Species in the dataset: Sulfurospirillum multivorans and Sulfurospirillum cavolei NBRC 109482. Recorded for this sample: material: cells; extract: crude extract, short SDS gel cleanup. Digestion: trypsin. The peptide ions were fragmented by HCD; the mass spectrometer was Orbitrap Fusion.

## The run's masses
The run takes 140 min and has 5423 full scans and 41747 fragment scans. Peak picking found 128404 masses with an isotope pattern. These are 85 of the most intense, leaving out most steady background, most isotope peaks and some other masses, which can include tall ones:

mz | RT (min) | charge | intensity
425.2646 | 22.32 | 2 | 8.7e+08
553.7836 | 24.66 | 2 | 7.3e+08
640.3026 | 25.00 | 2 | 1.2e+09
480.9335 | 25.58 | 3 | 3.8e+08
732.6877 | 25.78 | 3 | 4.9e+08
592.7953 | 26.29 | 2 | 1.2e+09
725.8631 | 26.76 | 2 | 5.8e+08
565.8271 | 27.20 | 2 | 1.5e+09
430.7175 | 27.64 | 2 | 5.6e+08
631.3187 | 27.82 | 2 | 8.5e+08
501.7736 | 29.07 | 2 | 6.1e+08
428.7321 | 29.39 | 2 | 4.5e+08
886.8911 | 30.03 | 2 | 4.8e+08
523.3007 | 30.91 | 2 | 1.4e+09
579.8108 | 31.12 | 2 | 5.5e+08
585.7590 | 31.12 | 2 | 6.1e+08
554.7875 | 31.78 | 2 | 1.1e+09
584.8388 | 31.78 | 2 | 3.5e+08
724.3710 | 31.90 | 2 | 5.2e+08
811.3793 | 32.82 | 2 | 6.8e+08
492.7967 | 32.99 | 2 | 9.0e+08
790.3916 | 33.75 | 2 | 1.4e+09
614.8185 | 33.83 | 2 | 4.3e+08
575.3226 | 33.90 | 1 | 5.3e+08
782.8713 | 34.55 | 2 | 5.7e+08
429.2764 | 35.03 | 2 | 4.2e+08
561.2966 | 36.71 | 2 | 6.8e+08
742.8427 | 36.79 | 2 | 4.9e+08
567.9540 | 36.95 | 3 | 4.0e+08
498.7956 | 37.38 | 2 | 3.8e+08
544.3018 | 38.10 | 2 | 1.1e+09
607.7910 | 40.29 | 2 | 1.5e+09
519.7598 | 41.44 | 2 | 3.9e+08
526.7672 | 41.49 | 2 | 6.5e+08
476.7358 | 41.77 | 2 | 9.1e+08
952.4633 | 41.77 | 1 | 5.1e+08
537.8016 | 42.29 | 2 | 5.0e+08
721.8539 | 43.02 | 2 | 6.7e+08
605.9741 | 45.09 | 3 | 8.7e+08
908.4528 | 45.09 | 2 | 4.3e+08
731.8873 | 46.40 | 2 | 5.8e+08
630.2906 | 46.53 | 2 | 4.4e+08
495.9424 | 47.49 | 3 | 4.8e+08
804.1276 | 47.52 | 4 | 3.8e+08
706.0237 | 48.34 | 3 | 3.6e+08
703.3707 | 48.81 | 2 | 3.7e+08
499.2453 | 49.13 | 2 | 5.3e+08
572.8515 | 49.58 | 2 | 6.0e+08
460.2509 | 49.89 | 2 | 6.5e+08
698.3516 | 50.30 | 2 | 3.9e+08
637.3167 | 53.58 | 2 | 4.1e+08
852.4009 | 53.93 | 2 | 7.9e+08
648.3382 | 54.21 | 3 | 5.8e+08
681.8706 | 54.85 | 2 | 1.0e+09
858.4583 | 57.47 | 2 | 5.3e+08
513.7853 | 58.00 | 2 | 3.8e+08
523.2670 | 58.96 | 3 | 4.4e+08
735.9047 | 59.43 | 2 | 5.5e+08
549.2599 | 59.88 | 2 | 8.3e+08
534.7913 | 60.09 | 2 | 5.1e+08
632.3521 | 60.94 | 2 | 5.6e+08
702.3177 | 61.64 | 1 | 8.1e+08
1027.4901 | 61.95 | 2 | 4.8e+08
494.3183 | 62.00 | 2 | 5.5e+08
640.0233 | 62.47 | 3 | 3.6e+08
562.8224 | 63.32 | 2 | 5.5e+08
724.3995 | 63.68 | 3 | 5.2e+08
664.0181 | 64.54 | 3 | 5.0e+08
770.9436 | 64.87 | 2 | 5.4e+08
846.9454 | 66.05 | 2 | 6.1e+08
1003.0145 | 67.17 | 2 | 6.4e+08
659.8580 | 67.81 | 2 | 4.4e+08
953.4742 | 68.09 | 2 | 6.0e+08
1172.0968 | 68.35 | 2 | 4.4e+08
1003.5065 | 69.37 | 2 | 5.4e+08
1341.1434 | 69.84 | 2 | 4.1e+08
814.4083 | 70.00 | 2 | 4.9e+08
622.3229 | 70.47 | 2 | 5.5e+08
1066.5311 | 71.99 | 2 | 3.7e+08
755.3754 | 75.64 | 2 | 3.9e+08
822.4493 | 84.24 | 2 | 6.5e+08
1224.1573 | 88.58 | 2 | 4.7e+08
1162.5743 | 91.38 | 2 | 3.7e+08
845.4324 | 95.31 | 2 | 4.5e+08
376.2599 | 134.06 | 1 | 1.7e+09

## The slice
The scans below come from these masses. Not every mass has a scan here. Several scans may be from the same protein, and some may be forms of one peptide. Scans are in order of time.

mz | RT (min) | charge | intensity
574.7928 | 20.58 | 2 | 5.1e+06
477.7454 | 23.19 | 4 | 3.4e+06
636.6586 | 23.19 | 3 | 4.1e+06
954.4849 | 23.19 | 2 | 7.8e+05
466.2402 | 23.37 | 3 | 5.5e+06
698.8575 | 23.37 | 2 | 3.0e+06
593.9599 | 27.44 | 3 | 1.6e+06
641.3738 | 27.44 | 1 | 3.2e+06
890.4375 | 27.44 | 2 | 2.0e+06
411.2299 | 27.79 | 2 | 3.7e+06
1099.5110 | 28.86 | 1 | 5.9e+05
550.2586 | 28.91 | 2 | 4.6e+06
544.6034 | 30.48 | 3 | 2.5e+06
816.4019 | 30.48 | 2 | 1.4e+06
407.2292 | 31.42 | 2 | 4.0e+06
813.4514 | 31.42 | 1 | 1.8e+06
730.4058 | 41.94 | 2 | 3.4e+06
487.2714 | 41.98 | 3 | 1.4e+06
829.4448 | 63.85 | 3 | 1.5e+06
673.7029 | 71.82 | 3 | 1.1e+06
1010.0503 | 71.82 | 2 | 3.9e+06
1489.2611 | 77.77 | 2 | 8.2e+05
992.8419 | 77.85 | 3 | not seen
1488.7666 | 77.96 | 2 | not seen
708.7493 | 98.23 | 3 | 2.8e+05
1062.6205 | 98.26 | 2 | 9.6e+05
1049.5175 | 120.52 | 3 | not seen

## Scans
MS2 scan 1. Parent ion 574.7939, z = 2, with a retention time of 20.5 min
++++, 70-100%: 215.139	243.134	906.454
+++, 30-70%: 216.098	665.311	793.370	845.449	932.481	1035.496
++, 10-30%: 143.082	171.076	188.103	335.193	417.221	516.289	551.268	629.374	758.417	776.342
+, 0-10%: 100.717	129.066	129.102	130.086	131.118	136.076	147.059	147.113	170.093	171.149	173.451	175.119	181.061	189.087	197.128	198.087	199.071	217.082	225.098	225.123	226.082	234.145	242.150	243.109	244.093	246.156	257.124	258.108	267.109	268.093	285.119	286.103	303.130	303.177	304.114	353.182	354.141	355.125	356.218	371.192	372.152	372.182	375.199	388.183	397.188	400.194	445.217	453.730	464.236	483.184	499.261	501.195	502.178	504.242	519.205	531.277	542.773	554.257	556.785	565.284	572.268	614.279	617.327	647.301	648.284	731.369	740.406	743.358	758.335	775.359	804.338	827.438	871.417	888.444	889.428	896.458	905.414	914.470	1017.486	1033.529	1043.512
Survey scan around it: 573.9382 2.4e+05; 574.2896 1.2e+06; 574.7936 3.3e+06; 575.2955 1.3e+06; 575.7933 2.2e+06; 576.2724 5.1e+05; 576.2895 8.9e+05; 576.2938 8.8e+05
Assignment: IEIQNSETSK (prob. 0.99)
Matched peaks: 147.11 [y1]; 234.15 [y2]; 335.19 [y3]; 464.24 [y4]; 551.27 [y5]; 665.31 [y6]; 793.37 [y7]; 397.19 [y7++]; 906.45 [y8]; 453.73 [y8++]; 1035.50 [y9]; 243.13 [b2]; 356.22 [b3]; 129.10 [y1-H2O]; 130.09 [y1-NH3]; 647.30 [y6-H2O]; 648.28 [y6-NH3]; 775.36 [y7-H2O]; 776.34 [y7-NH3]; 388.18 [y7-H2O++]; 888.44 [y8-H2O]; 889.43 [y8-NH3]; 445.22 [y8-NH3++]; 1017.49 [y9-H2O]; 225.12 [b2-H2O]; 215.14 [a2]; 171.08 [int. TS-H2O]; 189.09 [int. TS]; 199.07 [int. SE-H2O]; 217.08 [int. SE]; 242.15 [int. IQ]; 243.11 [int. QN]; 353.18 [int. EIQ-H2O]; 371.19 [int. EIQ]

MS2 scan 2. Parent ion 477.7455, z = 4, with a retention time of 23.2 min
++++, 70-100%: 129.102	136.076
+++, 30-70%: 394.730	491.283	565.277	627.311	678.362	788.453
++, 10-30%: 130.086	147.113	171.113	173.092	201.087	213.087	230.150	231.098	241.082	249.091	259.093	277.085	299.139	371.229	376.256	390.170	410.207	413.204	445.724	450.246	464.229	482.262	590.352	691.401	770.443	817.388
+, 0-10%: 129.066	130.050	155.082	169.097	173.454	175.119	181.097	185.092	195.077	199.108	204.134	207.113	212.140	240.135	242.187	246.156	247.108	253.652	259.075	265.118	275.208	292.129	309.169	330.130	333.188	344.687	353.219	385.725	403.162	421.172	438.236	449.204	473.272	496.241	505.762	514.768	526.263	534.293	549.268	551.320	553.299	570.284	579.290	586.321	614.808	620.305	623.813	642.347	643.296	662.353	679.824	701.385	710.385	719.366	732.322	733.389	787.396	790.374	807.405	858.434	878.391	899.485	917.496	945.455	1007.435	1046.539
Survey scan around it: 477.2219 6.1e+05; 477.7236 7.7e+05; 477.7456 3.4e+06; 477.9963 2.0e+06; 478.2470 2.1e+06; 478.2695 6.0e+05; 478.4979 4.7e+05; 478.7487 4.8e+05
Assignment: IKEYQAEEEPTVDTKK (prob. 0.99)
Matched peaks: 147.11 [y1]; 275.21 [y2]; 376.26 [y3]; 491.28 [y4]; 590.35 [y5]; 691.40 [y6]; 788.45 [y7]; 394.73 [y7++]; 917.50 [y8]; 1046.54 [y9]; 623.81 [y11++]; 242.19 [b2]; 371.23 [b3]; 534.29 [b4]; 662.35 [b5]; 733.39 [b6]; 496.24 [b8++]; 817.39 [b14++]; 129.10 [y1-H2O]; 130.09 [y1-NH3]; 473.27 [y4-H2O]; 770.44 [y7-H2O]; 385.73 [y7-H2O++]; 899.49 [y8-H2O]; 450.25 [y8-H2O++]; 514.77 [y9-H2O++]; 579.29 [y10-H2O++]; 614.81 [y11-H2O++]; 353.22 [b3-H2O]; 330.13 [int. AEE]; 403.16 [int. EYQ-H2O]; 413.20 [int. PTVD]; 421.17 [int. EYQ]; 549.27 [int. KEYQ]; 642.35 [int. PTVDTK]; 136.08 [imm Y]

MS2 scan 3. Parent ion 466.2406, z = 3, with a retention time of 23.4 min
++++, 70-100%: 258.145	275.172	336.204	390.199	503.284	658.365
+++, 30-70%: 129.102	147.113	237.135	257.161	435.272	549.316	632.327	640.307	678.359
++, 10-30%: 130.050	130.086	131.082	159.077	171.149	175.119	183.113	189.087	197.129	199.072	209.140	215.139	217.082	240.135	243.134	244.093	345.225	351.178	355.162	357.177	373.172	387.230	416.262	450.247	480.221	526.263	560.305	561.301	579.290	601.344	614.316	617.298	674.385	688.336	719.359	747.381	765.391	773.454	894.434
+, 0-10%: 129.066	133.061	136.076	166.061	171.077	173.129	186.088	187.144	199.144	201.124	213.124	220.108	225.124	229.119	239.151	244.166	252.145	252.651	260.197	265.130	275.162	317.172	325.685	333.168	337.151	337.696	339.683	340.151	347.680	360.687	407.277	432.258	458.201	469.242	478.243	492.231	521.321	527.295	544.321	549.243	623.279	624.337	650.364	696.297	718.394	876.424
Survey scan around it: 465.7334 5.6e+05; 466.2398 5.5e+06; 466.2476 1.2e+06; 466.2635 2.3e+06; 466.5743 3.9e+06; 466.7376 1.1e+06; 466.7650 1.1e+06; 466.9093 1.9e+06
Assignment: VVHVNESEIDQK (prob. 0.99)
Matched peaks: 147.11 [y1]; 275.17 [y2]; 390.20 [y3]; 503.28 [y4]; 252.15 [y4++]; 632.33 [y5]; 719.36 [y6]; 199.14 [b2]; 336.20 [b3]; 435.27 [b4]; 549.32 [b5]; 275.16 [b5++]; 678.36 [b6]; 339.68 [b6++]; 765.39 [b7]; 894.43 [b8]; 129.10 [y1-H2O]; 130.09 [y1-NH3]; 257.16 [y2-H2O]; 258.15 [y2-NH3]; 373.17 [y3-NH3]; 614.32 [y5-H2O]; 351.18 [y6-H2O++]; 747.38 [b7-H2O]; 876.42 [b8-H2O]; 617.30 [b11-NH3++]; 171.15 [a2]; 407.28 [a4]; 521.32 [a5]; 650.36 [a6]; 189.09 [int. ES-CO]; 199.07 [int. ES-H2O]; 201.12 [int. ID-CO]; 209.14 [int. VH-CO]; 215.14 [int. EI-CO]; 217.08 [int. ES]; 225.12 [int. EI-H2O]; 229.12 [int. ID]; 237.14 [int. VH]; 243.13 [int. EI]; 244.09 [int. NE]; 357.18 [int. IDQ]; 450.25 [int. VHVN]; 480.22 [int. HVNE]

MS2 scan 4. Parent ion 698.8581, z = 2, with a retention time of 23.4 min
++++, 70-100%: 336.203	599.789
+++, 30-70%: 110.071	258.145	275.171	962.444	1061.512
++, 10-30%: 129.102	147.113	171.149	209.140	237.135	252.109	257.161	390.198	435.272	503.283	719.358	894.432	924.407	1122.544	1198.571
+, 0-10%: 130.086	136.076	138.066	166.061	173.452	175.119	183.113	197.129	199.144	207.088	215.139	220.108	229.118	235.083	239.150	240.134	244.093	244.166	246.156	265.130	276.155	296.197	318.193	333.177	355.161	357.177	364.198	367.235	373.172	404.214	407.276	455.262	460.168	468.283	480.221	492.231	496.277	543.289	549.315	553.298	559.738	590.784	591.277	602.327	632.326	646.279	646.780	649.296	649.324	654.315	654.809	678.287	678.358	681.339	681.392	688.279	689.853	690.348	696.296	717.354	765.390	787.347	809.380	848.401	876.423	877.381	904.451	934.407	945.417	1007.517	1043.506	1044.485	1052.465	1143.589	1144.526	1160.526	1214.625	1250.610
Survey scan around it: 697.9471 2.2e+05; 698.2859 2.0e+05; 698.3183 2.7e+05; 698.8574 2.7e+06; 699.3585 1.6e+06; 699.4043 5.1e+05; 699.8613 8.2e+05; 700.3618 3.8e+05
The same neutral mass as scan 3, in a different charge state and at about the same time. Recurring here: that scan's b7, b8, y1, y2, y3, y4, y5 and y6.
Assignment: VVHVNESEIDQK (prob. 0.99)
Matched peaks: 147.11 [y1]; 275.17 [y2]; 390.20 [y3]; 503.28 [y4]; 632.33 [y5]; 719.36 [y6]; 848.40 [y7]; 962.44 [y8]; 1061.51 [y9]; 1198.57 [y10]; 599.79 [y10++]; 649.32 [y11++]; 199.14 [b2]; 336.20 [b3]; 435.27 [b4]; 549.32 [b5]; 678.36 [b6]; 765.39 [b7]; 894.43 [b8]; 1007.52 [b9]; 1122.54 [b10]; 1250.61 [b11]; 129.10 [y1-H2O]; 130.09 [y1-NH3]; 257.16 [y2-H2O]; 258.15 [y2-NH3]; 373.17 [y3-NH3]; 945.42 [y8-NH3]; 1043.51 [y9-H2O]; 1044.49 [y9-NH3]; 590.78 [y10-H2O++]; 591.28 [y10-NH3++]; 318.19 [b3-H2O]; 876.42 [b8-H2O]; 171.15 [a2]; 407.28 [a4]; 689.85 [precursor-H2O++]; 690.35 [precursor-NH3++]; 209.14 [int. VH-CO]; 229.12 [int. ID]; 237.14 [int. VH]; 244.09 [int. NE]; 357.18 [int. IDQ]; 460.17 [int. NESE]; 480.22 [int. HVNE]; 110.07 [imm H]

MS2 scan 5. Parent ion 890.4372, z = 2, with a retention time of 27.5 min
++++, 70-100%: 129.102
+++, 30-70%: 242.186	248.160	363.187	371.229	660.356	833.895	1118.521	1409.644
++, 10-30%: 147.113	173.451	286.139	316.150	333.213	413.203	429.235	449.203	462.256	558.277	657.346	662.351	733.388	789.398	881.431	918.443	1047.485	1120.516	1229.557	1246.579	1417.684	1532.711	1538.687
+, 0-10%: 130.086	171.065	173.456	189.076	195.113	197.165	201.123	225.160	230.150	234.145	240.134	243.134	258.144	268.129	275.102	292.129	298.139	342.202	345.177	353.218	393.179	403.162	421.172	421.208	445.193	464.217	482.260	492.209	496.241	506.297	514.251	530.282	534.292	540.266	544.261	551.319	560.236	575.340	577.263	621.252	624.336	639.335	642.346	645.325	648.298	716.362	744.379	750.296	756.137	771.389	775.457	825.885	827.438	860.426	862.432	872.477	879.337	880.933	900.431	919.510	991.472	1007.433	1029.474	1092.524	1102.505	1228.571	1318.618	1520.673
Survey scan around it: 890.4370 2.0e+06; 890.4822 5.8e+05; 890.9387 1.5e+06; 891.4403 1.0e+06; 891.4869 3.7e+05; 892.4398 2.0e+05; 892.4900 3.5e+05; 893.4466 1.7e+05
Compared with scan 2, the neutral mass is about 128.09 Da lighter. Shared peaks include scan 2's b2, b3, b4, b5, b6, b8++ and y1. Moved by the same mass: that scan's y3 to 248.16 (y2 here), y4 to 363.19 (y3 here), y5 to 462.26 (y4 here), y7 to 660.36 (y6 here), y8 to 789.40 (y7 here).
Assignment: IKEYQAEEEPTVDTK (prob. 0.99)
Matched peaks: 147.11 [y1]; 248.16 [y2]; 363.19 [y3]; 462.26 [y4]; 660.36 [y6]; 789.40 [y7]; 918.44 [y8]; 1047.49 [y9]; 1118.52 [y10]; 1246.58 [y11]; 1409.64 [y12]; 1538.69 [y13]; 833.90 [y14++]; 242.19 [b2]; 371.23 [b3]; 534.29 [b4]; 662.35 [b5]; 733.39 [b6]; 862.43 [b7]; 991.47 [b8]; 496.24 [b8++]; 1120.52 [b9]; 1318.62 [b11]; 1417.68 [b12]; 1532.71 [b13]; 129.10 [y1-H2O]; 130.09 [y1-NH3]; 230.15 [y2-H2O]; 345.18 [y3-H2O]; 642.35 [y6-H2O]; 771.39 [y7-H2O]; 900.43 [y8-H2O]; 1029.47 [y9-H2O]; 1228.57 [y11-H2O]; 1229.56 [y11-NH3]; 1520.67 [y13-H2O]; 225.16 [b2-NH3]; 353.22 [b3-H2O]; 645.33 [b5-NH3]; 716.36 [b6-NH3]; 1102.51 [b9-H2O]; 506.30 [a4]; 1092.52 [a9]; 881.43 [precursor-H2O++]; 201.12 [int. TV]; 240.13 [int. KE-H2O]; 258.14 [int. KE]; 292.13 [int. YQ]; 298.14 [int. TVD-H2O]; 316.15 [int. TVD]; 403.16 [int. EYQ-H2O]; 413.20 [int. PTVD]; 421.17 [int. EYQ]; 421.21 [int. KEY]; 492.21 [int. EYQA]; 514.25 [int. PTVDT]

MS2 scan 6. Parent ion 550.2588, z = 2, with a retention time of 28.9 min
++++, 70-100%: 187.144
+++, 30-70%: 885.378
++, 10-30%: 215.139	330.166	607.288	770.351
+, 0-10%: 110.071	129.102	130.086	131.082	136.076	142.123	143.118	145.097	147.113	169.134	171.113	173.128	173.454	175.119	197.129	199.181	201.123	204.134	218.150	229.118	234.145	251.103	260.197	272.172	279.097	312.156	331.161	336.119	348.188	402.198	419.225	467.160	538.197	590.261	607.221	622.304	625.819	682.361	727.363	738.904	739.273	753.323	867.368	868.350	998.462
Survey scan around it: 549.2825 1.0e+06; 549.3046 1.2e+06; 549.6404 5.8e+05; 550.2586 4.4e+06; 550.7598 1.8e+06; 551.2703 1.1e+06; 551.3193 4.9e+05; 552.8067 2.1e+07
Assignment: TLDYGMANSK (prob. 0.99)
Matched peaks: 147.11 [y1]; 234.15 [y2]; 348.19 [y3]; 419.23 [y4]; 607.29 [y6]; 770.35 [y7]; 885.38 [y8]; 998.46 [y9]; 215.14 [b2]; 330.17 [b3]; 129.10 [y1-H2O]; 130.09 [y1-NH3]; 331.16 [y3-NH3]; 402.20 [y4-NH3]; 590.26 [y6-NH3]; 753.32 [y7-NH3]; 867.37 [y8-H2O]; 868.35 [y8-NH3]; 197.13 [b2-H2O]; 312.16 [b3-H2O]; 187.14 [a2]; 201.12 [int. LD-CO]; 229.12 [int. LD]; 251.10 [int. DY-CO]; 279.10 [int. DY]; 336.12 [int. DYG]; 467.16 [int. DYGM]; 136.08 [imm Y]

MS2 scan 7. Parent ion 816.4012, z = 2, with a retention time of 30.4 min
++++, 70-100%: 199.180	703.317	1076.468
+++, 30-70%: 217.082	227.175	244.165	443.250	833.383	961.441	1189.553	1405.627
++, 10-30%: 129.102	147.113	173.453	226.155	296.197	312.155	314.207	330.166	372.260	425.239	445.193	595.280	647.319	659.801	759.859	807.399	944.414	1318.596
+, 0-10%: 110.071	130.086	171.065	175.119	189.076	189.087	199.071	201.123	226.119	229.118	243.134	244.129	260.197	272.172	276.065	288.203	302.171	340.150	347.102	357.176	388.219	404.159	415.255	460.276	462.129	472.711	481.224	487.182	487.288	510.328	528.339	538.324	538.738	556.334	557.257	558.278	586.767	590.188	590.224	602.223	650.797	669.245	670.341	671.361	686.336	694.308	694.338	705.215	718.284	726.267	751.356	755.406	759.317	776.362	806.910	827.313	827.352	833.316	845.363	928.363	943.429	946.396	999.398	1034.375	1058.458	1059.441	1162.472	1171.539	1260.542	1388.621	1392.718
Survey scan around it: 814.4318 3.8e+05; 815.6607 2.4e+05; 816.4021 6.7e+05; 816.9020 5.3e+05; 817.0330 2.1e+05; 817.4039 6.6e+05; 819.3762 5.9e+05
Assignment: LLSEIDQGEC[Carbamidomethyl]DKPK (prob. 0.99)
Matched peaks: 147.11 [y1]; 244.17 [y2]; 372.26 [y3]; 487.29 [y4]; 647.32 [y5]; 776.36 [y6]; 833.38 [y7]; 961.44 [y8]; 481.22 [y8++]; 1076.47 [y9]; 538.74 [y9++]; 1189.55 [y10]; 595.28 [y10++]; 1318.60 [y11]; 659.80 [y11++]; 1405.63 [y12]; 703.32 [y12++]; 759.86 [y13++]; 227.18 [b2]; 314.21 [b3]; 443.25 [b4]; 556.33 [b5]; 671.36 [b6]; 1260.54 [b11]; 129.10 [y1-H2O]; 130.09 [y1-NH3]; 226.16 [y2-H2O]; 943.43 [y8-H2O]; 944.41 [y8-NH3]; 472.71 [y8-NH3++]; 1058.46 [y9-H2O]; 1059.44 [y9-NH3]; 1171.54 [y10-H2O]; 586.77 [y10-NH3++]; 650.80 [y11-H2O++]; 694.31 [y12-H2O++]; 296.20 [b3-H2O]; 425.24 [b4-H2O]; 538.32 [b5-H2O]; 199.18 [a2]; 415.26 [a4]; 528.34 [a5]; 807.40 [precursor-H2O++]; 189.09 [int. SE-CO]; 199.07 [int. SE-H2O]; 201.12 [int. LS]; 217.08 [int. SE]; 229.12 [int. ID]; 243.13 [int. EI]; 244.13 [int. DK]; 276.07 [int. C[Carbamidomethyl]D]; 312.16 [int. LSE-H2O]; 330.17 [int. LSE]; 347.10 [int. GEC[Carbamidomethyl]]; 357.18 [int. IDQ]; 404.16 [int. C[Carbamidomethyl]DK]; 445.19 [int. SEID]; 462.13 [int. GEC[Carbamidomethyl]D]
Probably co-isolated: MQFHETAPQTC[Carbamidomethyl]DATTGSC[Carbamidomethyl]C[Carbamidomethyl]SR (3+), giving 175.12 [y1]; 669.25 [y5]; 726.27 [y6]; 827.31 [y7]; 845.36 [b7]; 928.36 [y8]; 999.40 [y9]

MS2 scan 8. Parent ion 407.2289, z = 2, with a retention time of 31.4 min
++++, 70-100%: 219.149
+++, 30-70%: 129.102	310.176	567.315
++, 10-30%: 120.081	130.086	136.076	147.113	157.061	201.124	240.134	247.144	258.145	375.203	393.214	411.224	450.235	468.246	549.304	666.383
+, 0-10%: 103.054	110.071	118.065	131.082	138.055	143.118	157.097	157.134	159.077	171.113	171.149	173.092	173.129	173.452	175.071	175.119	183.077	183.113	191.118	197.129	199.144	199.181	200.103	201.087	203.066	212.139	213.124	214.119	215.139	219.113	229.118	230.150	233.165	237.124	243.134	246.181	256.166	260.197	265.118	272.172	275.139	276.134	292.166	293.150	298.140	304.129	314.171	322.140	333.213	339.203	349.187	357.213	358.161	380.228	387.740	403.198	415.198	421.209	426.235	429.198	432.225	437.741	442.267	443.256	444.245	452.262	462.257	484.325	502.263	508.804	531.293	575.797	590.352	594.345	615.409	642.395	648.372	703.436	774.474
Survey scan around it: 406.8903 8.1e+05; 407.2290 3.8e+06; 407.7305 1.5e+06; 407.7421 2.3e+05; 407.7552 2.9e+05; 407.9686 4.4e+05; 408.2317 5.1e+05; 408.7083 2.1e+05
Assignment: FVVGTYK (prob. 0.99)
Matched peaks: 147.11 [y1]; 310.18 [y2]; 411.22 [y3]; 468.25 [y4]; 567.32 [y5]; 666.38 [y6]; 247.14 [b2]; 129.10 [y1-H2O]; 130.09 [y1-NH3]; 292.17 [y2-H2O]; 293.15 [y2-NH3]; 393.21 [y3-H2O]; 450.24 [y4-H2O]; 549.30 [y5-H2O]; 648.37 [y6-H2O]; 219.15 [a2]; 131.08 [int. GT-CO]; 157.10 [int. VG]; 159.08 [int. GT]; 171.15 [int. VV-CO]; 199.14 [int. VV]; 237.12 [int. TY-CO]; 240.13 [int. VGT-H2O]; 256.17 [int. VVG]; 258.15 [int. VGT]; 265.12 [int. TY]; 304.13 [int. GTY-H2O]; 322.14 [int. GTY]; 357.21 [int. VVGT]; 421.21 [int. VGTY]; 120.08 [imm F]; 136.08 [imm Y]

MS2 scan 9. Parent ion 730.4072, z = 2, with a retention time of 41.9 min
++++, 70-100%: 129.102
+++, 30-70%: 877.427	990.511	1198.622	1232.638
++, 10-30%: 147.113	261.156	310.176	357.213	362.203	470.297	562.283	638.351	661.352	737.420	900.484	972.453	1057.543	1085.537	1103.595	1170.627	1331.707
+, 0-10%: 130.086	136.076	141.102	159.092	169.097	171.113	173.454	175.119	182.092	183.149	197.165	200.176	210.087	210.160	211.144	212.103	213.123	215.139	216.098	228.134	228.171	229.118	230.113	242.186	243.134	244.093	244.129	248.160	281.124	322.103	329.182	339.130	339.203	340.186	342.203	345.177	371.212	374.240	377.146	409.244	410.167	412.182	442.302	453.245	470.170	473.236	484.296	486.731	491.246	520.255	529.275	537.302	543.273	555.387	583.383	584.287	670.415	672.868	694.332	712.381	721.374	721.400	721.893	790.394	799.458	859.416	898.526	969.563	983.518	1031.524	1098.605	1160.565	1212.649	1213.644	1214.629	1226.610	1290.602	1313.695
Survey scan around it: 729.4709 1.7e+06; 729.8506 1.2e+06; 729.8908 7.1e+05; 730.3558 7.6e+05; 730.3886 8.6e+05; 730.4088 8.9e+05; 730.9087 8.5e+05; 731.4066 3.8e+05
Assignment: KVEILSEVAENTK (prob. 0.99)
Matched peaks: 147.11 [y1]; 248.16 [y2]; 362.20 [y3]; 491.25 [y4]; 562.28 [y5]; 661.35 [y6]; 790.39 [y7]; 877.43 [y8]; 990.51 [y9]; 1103.60 [y10]; 1232.64 [y11]; 1331.71 [y12]; 228.17 [b2]; 357.21 [b3]; 470.30 [b4]; 583.38 [b5]; 670.42 [b6]; 799.46 [b7]; 898.53 [b8]; 969.56 [b9]; 1098.61 [b10]; 1212.65 [b11]; 1313.70 [b12]; 129.10 [y1-H2O]; 130.09 [y1-NH3]; 345.18 [y3-NH3]; 473.24 [y4-H2O]; 859.42 [y8-H2O]; 1214.63 [y11-H2O]; 210.16 [b2-H2O]; 211.14 [b2-NH3]; 339.20 [b3-H2O]; 340.19 [b3-NH3]; 200.18 [a2]; 442.30 [a4]; 555.39 [a5]; 721.40 [precursor-H2O++]; 721.89 [precursor-NH3++]; 171.11 [int. VA]; 215.14 [int. EI-CO]; 216.10 [int. NT]; 229.12 [int. VE]; 243.13 [int. EI]; 244.09 [int. EN]; 342.20 [int. VEI]; 1213.64 [b11 iso1]

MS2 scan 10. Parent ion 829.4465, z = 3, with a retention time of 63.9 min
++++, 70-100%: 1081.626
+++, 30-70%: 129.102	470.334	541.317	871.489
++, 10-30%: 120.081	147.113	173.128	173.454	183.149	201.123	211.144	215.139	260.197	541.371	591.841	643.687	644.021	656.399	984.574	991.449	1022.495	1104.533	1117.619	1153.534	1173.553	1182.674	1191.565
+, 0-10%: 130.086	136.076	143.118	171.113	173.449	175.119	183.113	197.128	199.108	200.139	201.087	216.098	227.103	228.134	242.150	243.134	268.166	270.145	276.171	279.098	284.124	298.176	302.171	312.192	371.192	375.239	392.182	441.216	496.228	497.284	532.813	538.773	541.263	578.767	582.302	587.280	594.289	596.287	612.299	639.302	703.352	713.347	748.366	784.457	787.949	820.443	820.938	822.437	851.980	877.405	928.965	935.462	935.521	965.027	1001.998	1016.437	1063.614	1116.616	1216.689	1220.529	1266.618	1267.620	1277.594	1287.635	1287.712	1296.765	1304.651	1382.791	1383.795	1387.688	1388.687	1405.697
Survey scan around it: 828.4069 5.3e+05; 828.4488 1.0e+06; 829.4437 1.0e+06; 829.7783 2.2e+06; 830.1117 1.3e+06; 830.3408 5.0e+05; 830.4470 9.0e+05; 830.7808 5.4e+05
Assignment: FKVNGSDENLSITPLSQDAPILK (prob. 0.99)
Matched peaks: 147.11 [y1]; 260.20 [y2]; 470.33 [y4]; 541.37 [y5]; 656.40 [y6]; 784.46 [y7]; 871.49 [y8]; 984.57 [y9]; 1081.63 [y10]; 541.32 [y10++]; 1182.67 [y11]; 591.84 [y11++]; 1382.79 [y13]; 276.17 [b2]; 375.24 [b3]; 748.37 [b7]; 877.41 [b8]; 991.45 [b9]; 496.23 [b9++]; 1104.53 [b10]; 1191.57 [b11]; 596.29 [b11++]; 1304.65 [b12]; 1405.70 [b13]; 703.35 [b13++]; 129.10 [y1-H2O]; 130.09 [y1-NH3]; 1063.61 [y10-H2O]; 1173.55 [b11-H2O]; 587.28 [b11-H2O++]; 1387.69 [b13-H2O]; 171.11 [int. TP-CO]; 173.13 [int. LS-CO]; 183.11 [int. LS-H2O]; 183.15 [int. PL-CO]; 197.13 [int. IT-H2O]; 199.11 [int. TP]; 200.14 [int. NL-CO]; 201.12 [int. LS]; 211.14 [int. PL]; 215.14 [int. IT]; 216.10 [int. SQ]; 228.13 [int. NL]; 284.12 [int. DAP]; 298.18 [int. PLS]; 302.17 [int. SIT]; 312.19 [int. ITP]; 541.26 [int. PLSQD]; 612.30 [int. PLSQDA]; 120.08 [imm F]; 1383.80 [y13 iso1]; 1388.69 [b13-H2O iso1]

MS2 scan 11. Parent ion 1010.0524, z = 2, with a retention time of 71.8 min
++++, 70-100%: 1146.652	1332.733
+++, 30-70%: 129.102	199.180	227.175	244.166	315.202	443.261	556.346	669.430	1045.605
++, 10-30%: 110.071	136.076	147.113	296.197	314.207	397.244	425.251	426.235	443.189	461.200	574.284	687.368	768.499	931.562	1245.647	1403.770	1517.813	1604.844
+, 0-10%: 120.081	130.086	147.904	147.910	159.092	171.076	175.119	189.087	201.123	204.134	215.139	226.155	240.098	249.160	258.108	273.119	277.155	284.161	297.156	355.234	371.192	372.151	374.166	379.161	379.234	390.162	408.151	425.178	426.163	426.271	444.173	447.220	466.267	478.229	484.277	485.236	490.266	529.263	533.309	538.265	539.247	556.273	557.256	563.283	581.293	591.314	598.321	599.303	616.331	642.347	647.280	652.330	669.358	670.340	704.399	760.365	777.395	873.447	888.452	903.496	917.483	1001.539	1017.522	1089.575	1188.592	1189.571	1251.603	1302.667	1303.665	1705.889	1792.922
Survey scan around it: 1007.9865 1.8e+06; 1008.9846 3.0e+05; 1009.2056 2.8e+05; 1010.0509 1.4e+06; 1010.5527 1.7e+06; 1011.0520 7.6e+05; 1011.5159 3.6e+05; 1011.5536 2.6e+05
Assignment: LISTSNAWTNYVLIQAPK (prob. 0.99)
Matched peaks: 147.11 [y1]; 244.17 [y2]; 315.20 [y3]; 443.26 [y4]; 556.35 [y5]; 669.43 [y6]; 768.50 [y7]; 931.56 [y8]; 1045.61 [y9]; 1146.65 [y10]; 1332.73 [y11]; 1403.77 [y12]; 1517.81 [y13]; 1604.84 [y14]; 1705.89 [y15]; 1792.92 [y16]; 227.18 [b2]; 314.21 [b3]; 616.33 [b6]; 687.37 [b7]; 873.45 [b8]; 1251.60 [b11]; 129.10 [y1-H2O]; 130.09 [y1-NH3]; 226.16 [y2-H2O]; 425.25 [y4-H2O]; 426.24 [y4-NH3]; 888.45 [y16-NH3++]; 296.20 [b3-H2O]; 397.24 [b4-H2O]; 484.28 [b5-H2O]; 598.32 [b6-H2O]; 599.30 [b6-NH3]; 669.36 [b7-H2O]; 670.34 [b7-NH3]; 199.18 [a2]; 1001.54 [precursor-NH3++]; 171.08 [int. ST-H2O]; 189.09 [int. ST]; 201.12 [int. IS]; 273.12 [int. SNA]; 297.16 [int. QAP]; 355.23 [int. LIQ]; 374.17 [int. TSNA]; 379.16 [int. TNY]; 390.16 [int. STSN]; 426.27 [int. LIQA]; 478.23 [int. TNYV]; 490.27 [int. NYVL]; 136.08 [imm Y]; 159.09 [imm W]

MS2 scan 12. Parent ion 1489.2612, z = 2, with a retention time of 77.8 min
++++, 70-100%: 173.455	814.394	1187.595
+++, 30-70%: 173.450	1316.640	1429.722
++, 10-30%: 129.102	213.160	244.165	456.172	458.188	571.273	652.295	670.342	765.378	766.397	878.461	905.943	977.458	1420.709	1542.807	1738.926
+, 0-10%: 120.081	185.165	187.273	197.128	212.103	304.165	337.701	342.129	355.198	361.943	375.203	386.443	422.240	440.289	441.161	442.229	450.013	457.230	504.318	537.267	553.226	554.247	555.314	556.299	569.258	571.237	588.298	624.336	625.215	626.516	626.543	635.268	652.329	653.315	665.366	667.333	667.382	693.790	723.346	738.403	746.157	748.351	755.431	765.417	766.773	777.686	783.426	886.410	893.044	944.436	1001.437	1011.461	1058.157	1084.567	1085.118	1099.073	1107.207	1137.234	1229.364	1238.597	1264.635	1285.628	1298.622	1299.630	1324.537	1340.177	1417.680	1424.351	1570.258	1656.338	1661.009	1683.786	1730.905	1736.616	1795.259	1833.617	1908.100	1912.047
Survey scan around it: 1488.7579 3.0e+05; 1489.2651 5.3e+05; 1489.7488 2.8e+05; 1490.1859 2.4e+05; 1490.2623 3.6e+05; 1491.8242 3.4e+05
Assignment: IVLNDDLPDENPVIIEPLYPENTEPK as its M+1 isotope (prob. 0.99)
Matched peaks: 244.17 [y2]; 588.30 [y5]; 814.39 [y7]; 977.46 [y8]; 1187.60 [y10]; 1316.64 [y11]; 1429.72 [y12]; 1542.81 [y13]; 1738.93 [y15]; 213.16 [b2]; 440.29 [b4]; 555.31 [b5]; 670.34 [b6]; 783.43 [b7]; 1238.60 [b11]; 129.10 [y1-H2O]; 355.20 [y3-H2O]; 457.23 [y4-NH3]; 571.27 [y5-NH3]; 1298.62 [y11-H2O]; 652.33 [b6-H2O]; 653.32 [b6-NH3]; 765.42 [b7-H2O]; 766.40 [b7-NH3]; 1417.68 [b13-NH3]; 185.17 [a2]; 755.43 [a7]; 197.13 [int. PV]; 212.10 [int. NP]; 342.13 [int. PDE]; 442.23 [int. VLND]; 456.17 [int. PDEN]; 458.19 [int. LNDD]; 553.23 [int. PDENP]; 571.24 [int. PENTE]; 652.30 [int. PDENPV]; 1299.63 [y11-H2O iso1]

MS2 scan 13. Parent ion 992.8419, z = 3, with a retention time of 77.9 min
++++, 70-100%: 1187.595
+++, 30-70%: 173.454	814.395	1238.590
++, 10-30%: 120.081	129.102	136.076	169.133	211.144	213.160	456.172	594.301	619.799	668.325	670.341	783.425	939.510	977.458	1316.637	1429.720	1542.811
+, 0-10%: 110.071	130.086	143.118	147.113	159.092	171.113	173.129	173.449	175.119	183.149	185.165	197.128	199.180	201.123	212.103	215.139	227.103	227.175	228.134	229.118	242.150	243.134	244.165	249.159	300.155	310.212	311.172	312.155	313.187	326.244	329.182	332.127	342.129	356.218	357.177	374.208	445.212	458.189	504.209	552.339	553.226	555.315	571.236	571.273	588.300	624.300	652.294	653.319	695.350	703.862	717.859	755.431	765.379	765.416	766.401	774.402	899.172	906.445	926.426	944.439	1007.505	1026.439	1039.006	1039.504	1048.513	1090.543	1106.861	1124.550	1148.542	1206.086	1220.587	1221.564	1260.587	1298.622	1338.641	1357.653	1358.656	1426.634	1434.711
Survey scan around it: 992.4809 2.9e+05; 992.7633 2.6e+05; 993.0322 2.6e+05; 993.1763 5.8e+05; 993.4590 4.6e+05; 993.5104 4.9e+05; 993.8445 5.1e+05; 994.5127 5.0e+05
Assignment: IVLNDDLPDENPVIIEPLYPENTEPK (prob. 0.99)
Matched peaks: 147.11 [y1]; 244.17 [y2]; 588.30 [y5]; 814.40 [y7]; 977.46 [y8]; 1090.54 [y9]; 1187.60 [y10]; 594.30 [y10++]; 1316.64 [y11]; 1429.72 [y12]; 1542.81 [y13]; 213.16 [b2]; 326.24 [b3]; 555.32 [b5]; 670.34 [b6]; 783.43 [b7]; 1124.55 [b10]; 1238.59 [b11]; 1434.71 [b13]; 129.10 [y1-H2O]; 130.09 [y1-NH3]; 229.12 [y4-NH3++]; 571.27 [y5-NH3]; 1298.62 [y11-H2O]; 653.32 [b6-NH3]; 765.42 [b7-H2O]; 766.40 [b7-NH3]; 1220.59 [b11-H2O]; 1221.56 [b11-NH3]; 185.17 [a2]; 755.43 [a7]; 169.13 [int. PV-CO]; 183.15 [int. LP-CO]; 197.13 [int. PV]; 199.18 [int. II-CO]; 211.14 [int. LP]; 212.10 [int. NP]; 215.14 [int. IE-CO]; 227.10 [int. EP]; 227.18 [int. II]; 228.13 [int. LN]; 243.13 [int. IE]; 310.21 [int. PVI]; 311.17 [int. NPV]; 342.13 [int. PDE]; 356.22 [int. IIE]; 374.21 [int. PLY]; 456.17 [int. PDEN]; 458.19 [int. LNDD]; 504.21 [int. YPEN]; 552.34 [int. PVIIE]; 553.23 [int. PDENP]; 571.24 [int. PENTE]; 652.29 [int. PDENPV]; 136.08 [imm Y]
Probably co-isolated: AMEILDYFDMSALAHEK (2+), giving 332.13 [b3]; 445.21 [b4]; 1148.54 [y10]; 1426.63 [y12]

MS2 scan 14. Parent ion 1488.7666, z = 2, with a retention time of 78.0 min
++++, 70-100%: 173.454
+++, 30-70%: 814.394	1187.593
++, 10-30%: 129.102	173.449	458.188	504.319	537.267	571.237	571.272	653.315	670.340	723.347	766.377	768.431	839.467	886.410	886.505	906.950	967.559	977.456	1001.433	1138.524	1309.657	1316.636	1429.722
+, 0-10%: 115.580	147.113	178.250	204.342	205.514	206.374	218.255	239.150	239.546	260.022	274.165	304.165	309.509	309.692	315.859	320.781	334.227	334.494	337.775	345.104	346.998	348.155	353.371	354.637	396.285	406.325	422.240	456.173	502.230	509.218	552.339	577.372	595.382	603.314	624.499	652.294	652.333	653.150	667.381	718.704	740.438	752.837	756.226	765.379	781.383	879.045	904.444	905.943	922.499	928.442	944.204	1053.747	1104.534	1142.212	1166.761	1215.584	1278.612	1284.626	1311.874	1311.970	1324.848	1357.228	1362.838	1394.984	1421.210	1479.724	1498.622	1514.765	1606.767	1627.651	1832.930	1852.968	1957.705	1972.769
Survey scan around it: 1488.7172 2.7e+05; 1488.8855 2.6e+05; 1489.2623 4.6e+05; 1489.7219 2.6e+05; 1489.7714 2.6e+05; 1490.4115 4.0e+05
The same neutral mass as scan 13, at another charge and at about the same time. The peaks in common include that scan's b6, y1, y7, y8, y10, y11 and y12.
Assignment: IVLNDDLPDENPVIIEPLYPENTEPK (prob. 0.90)
Matched peaks: 147.11 [y1]; 814.39 [y7]; 977.46 [y8]; 1187.59 [y10]; 1316.64 [y11]; 1429.72 [y12]; 1852.97 [y16]; 670.34 [b6]; 129.10 [y1-H2O]; 571.27 [y5-NH3]; 652.33 [b6-H2O]; 653.32 [b6-NH3]; 345.10 [int. NDD]; 456.17 [int. PDEN]; 458.19 [int. LNDD]; 552.34 [int. PVIIE]; 571.24 [int. PENTE]; 652.29 [int. PDENPV]

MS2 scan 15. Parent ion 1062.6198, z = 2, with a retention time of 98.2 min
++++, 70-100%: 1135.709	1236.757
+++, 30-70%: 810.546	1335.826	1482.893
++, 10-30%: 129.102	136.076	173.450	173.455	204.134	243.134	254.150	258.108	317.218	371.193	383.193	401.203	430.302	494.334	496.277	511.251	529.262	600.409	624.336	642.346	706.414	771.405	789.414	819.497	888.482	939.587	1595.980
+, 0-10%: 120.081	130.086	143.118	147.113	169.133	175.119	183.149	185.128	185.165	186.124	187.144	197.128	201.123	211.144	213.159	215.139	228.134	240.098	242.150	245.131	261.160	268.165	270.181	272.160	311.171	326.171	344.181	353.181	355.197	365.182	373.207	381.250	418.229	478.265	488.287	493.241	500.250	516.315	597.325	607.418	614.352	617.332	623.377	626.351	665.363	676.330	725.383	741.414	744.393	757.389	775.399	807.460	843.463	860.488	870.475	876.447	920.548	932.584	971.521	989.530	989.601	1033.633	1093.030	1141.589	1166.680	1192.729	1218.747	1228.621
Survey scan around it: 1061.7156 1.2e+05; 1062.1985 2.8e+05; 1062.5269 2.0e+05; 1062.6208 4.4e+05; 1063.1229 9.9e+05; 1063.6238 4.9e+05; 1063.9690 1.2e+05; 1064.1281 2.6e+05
Assignment: GTLEQIFVTPVEPLGLILGK (prob. 0.99)
Matched peaks: 147.11 [y1]; 204.13 [y2]; 317.22 [y3]; 430.30 [y4]; 600.41 [y6]; 810.55 [y8]; 939.59 [y9]; 1135.71 [y11]; 1236.76 [y12]; 1335.83 [y13]; 1482.89 [y14]; 1595.98 [y15]; 272.16 [b3]; 401.20 [b4]; 529.26 [b5]; 642.35 [b6]; 789.41 [b7]; 888.48 [b8]; 989.53 [b9]; 129.10 [y1-H2O]; 130.09 [y1-NH3]; 186.12 [y2-H2O]; 1218.75 [y12-H2O]; 254.15 [b3-H2O]; 383.19 [b4-H2O]; 511.25 [b5-H2O]; 624.34 [b6-H2O]; 771.41 [b7-H2O]; 870.48 [b8-H2O]; 971.52 [b9-H2O]; 373.21 [a4]; 614.35 [a6]; 860.49 [a8]; 169.13 [int. PV-CO]; 183.15 [int. PL-CO]; 187.14 [int. TL-CO]; 197.13 [int. PV]; 201.12 [int. VT]; 211.14 [int. PL]; 215.14 [int. TL]; 240.10 [int. EQ-H2O]; 242.15 [int. QI]; 243.13 [int. LE]; 258.11 [int. EQ]; 261.16 [int. IF]; 268.17 [int. PLG]; 326.17 [int. PVE]; 344.18 [int. TLE]; 353.18 [int. LEQ-H2O]; 371.19 [int. LEQ]; 381.25 [int. PLGL]; 488.29 [int. QIFV]; 494.33 [int. PLGLI]; 607.42 [int. PLGLIL]; 120.08 [imm F]

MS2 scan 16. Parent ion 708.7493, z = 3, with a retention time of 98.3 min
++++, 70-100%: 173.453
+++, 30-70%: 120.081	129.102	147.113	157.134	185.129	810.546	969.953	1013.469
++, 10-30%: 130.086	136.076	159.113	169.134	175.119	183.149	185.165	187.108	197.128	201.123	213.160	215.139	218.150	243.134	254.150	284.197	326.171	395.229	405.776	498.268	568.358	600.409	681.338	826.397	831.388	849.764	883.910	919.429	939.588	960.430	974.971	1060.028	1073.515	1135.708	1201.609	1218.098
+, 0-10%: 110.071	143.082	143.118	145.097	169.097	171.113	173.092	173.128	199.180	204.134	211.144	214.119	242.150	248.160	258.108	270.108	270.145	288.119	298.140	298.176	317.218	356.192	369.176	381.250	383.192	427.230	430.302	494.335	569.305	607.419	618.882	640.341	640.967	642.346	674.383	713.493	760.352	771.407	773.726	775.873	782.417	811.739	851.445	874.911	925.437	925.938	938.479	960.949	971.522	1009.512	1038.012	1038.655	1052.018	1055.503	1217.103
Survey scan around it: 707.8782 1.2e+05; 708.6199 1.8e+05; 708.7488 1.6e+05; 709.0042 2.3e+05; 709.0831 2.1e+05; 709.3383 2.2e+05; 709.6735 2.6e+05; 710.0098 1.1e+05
Same neutral mass as scan 15, in a different charge state and at about the same time. The peaks in common include that scan's y1, y2, y3, y4, y6, y8, y9 and y11.
Assignment: GTLEQIFVTPVEPLGLILGK (prob. 0.98)
Matched peaks: 147.11 [y1]; 204.13 [y2]; 317.22 [y3]; 159.11 [y3++]; 430.30 [y4]; 600.41 [y6]; 713.49 [y7]; 810.55 [y8]; 405.78 [y8++]; 939.59 [y9]; 1038.66 [y10]; 1135.71 [y11]; 568.36 [y11++]; 618.88 [y12++]; 642.35 [b6]; 129.10 [y1-H2O]; 130.09 [y1-NH3]; 187.11 [y2-NH3]; 254.15 [b3-H2O]; 383.19 [b4-H2O]; 771.41 [b7-H2O]; 971.52 [b9-H2O]; 284.20 [int. LGL]; 298.18 [int. VTP]; 326.17 [int. PVE]; 381.25 [int. PLGL]; 494.34 [int. PLGLI]; 607.42 [int. PLGLIL]; 120.08 [imm F]
Probably co-isolated: VSTADTDAYKIEASYDFTK (3+), giving 248.16 [y2]; 395.23 [y3]; 760.35 [y6]; 831.39 [y7]; 960.43 [y8]; 1073.52 [y9]; 1201.61 [y10]

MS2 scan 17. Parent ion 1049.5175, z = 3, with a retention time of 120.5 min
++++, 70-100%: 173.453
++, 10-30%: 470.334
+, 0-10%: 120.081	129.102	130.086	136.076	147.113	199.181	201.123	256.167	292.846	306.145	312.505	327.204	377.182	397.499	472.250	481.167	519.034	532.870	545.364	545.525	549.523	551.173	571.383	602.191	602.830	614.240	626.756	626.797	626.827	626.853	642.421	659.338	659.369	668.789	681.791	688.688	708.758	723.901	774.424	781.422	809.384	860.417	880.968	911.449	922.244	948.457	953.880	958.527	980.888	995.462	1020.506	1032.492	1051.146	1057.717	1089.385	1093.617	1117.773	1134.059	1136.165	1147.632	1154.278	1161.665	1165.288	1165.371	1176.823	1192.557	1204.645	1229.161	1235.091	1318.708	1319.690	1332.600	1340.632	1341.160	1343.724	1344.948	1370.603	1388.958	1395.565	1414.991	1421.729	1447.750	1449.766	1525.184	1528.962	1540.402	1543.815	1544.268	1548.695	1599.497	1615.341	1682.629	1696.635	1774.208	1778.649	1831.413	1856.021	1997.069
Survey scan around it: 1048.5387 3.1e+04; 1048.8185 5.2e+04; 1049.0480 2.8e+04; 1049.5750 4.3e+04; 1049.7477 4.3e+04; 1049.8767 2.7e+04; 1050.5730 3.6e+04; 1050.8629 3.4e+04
Assignment: unidentified

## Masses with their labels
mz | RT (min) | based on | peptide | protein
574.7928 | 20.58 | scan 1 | IEIQNSETSK | Lipoprotein (A0AA86DZ79)
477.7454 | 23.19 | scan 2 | IKEYQAEEEPTVDTKK | ftsK
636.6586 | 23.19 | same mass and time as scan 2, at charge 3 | IKEYQAEEEPTVDTKK | ftsK
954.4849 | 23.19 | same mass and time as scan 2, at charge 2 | IKEYQAEEEPTVDTKK | ftsK
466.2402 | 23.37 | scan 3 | VVHVNESEIDQK | ftsK
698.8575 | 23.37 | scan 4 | VVHVNESEIDQK | ftsK
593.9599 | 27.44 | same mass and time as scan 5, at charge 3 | IKEYQAEEEPTVDTK | ftsK
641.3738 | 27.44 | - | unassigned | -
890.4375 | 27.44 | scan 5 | IKEYQAEEEPTVDTK | ftsK
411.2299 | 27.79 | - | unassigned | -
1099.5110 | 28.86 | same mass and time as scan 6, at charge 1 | TLDYGMANSK | Lipoprotein (A0AA86DZ79)
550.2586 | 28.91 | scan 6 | TLDYGMANSK | Lipoprotein (A0AA86DZ79)
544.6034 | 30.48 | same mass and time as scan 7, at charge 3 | LLSEIDQGEC[Carbamidomethyl]DKPK | ftsK
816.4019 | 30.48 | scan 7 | LLSEIDQGEC[Carbamidomethyl]DKPK | ftsK
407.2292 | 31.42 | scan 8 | FVVGTYK | Lipoprotein (A0AA86DZ79)
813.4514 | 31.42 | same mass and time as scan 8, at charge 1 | FVVGTYK | Lipoprotein (A0AA86DZ79)
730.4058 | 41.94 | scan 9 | KVEILSEVAENTK | ftsK
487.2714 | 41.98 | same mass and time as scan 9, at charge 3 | KVEILSEVAENTK | ftsK
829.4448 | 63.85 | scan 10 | FKVNGSDENLSITPLSQDAPILK | Lipoprotein (A0AA86DZ79)
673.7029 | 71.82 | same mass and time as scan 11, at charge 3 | LISTSNAWTNYVLIQAPK | Lipoprotein (A0AA86DZ79)
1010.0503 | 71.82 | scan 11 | LISTSNAWTNYVLIQAPK | Lipoprotein (A0AA86DZ79)
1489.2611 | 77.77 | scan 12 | IVLNDDLPDENPVIIEPLYPENTEPK as its M+1 isotope | ftsK
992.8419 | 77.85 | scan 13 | IVLNDDLPDENPVIIEPLYPENTEPK | ftsK
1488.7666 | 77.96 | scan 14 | IVLNDDLPDENPVIIEPLYPENTEPK | ftsK
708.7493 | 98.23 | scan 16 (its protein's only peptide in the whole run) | GTLEQIFVTPVEPLGLILGK | ABC transporter, ATP-binding subunit, PltJ-like (A0AA86AN99) (rests on one peptide)
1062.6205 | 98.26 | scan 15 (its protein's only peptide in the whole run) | GTLEQIFVTPVEPLGLILGK | ABC transporter, ATP-binding subunit, PltJ-like (A0AA86AN99) (rests on one peptide)
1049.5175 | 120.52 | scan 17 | unassigned | -

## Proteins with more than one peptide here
- Scans 1, 6, 8, 10 and 11: 5 peptides of Lipoprotein (SMUL_0883, A0AA86DZ79). These scans cover residues 28-37, 39-48, 71-77 and 92-132 of its 158 residues.
- Scans 2, 3, 4, 5, 7, 9, 12, 13 and 14: 6 peptides of Cell division protein FtsK (ftsK, A0AA86DY68). These scans cover residues 133-148, 163-188, 199-225 and 242-253 of its 692 residues.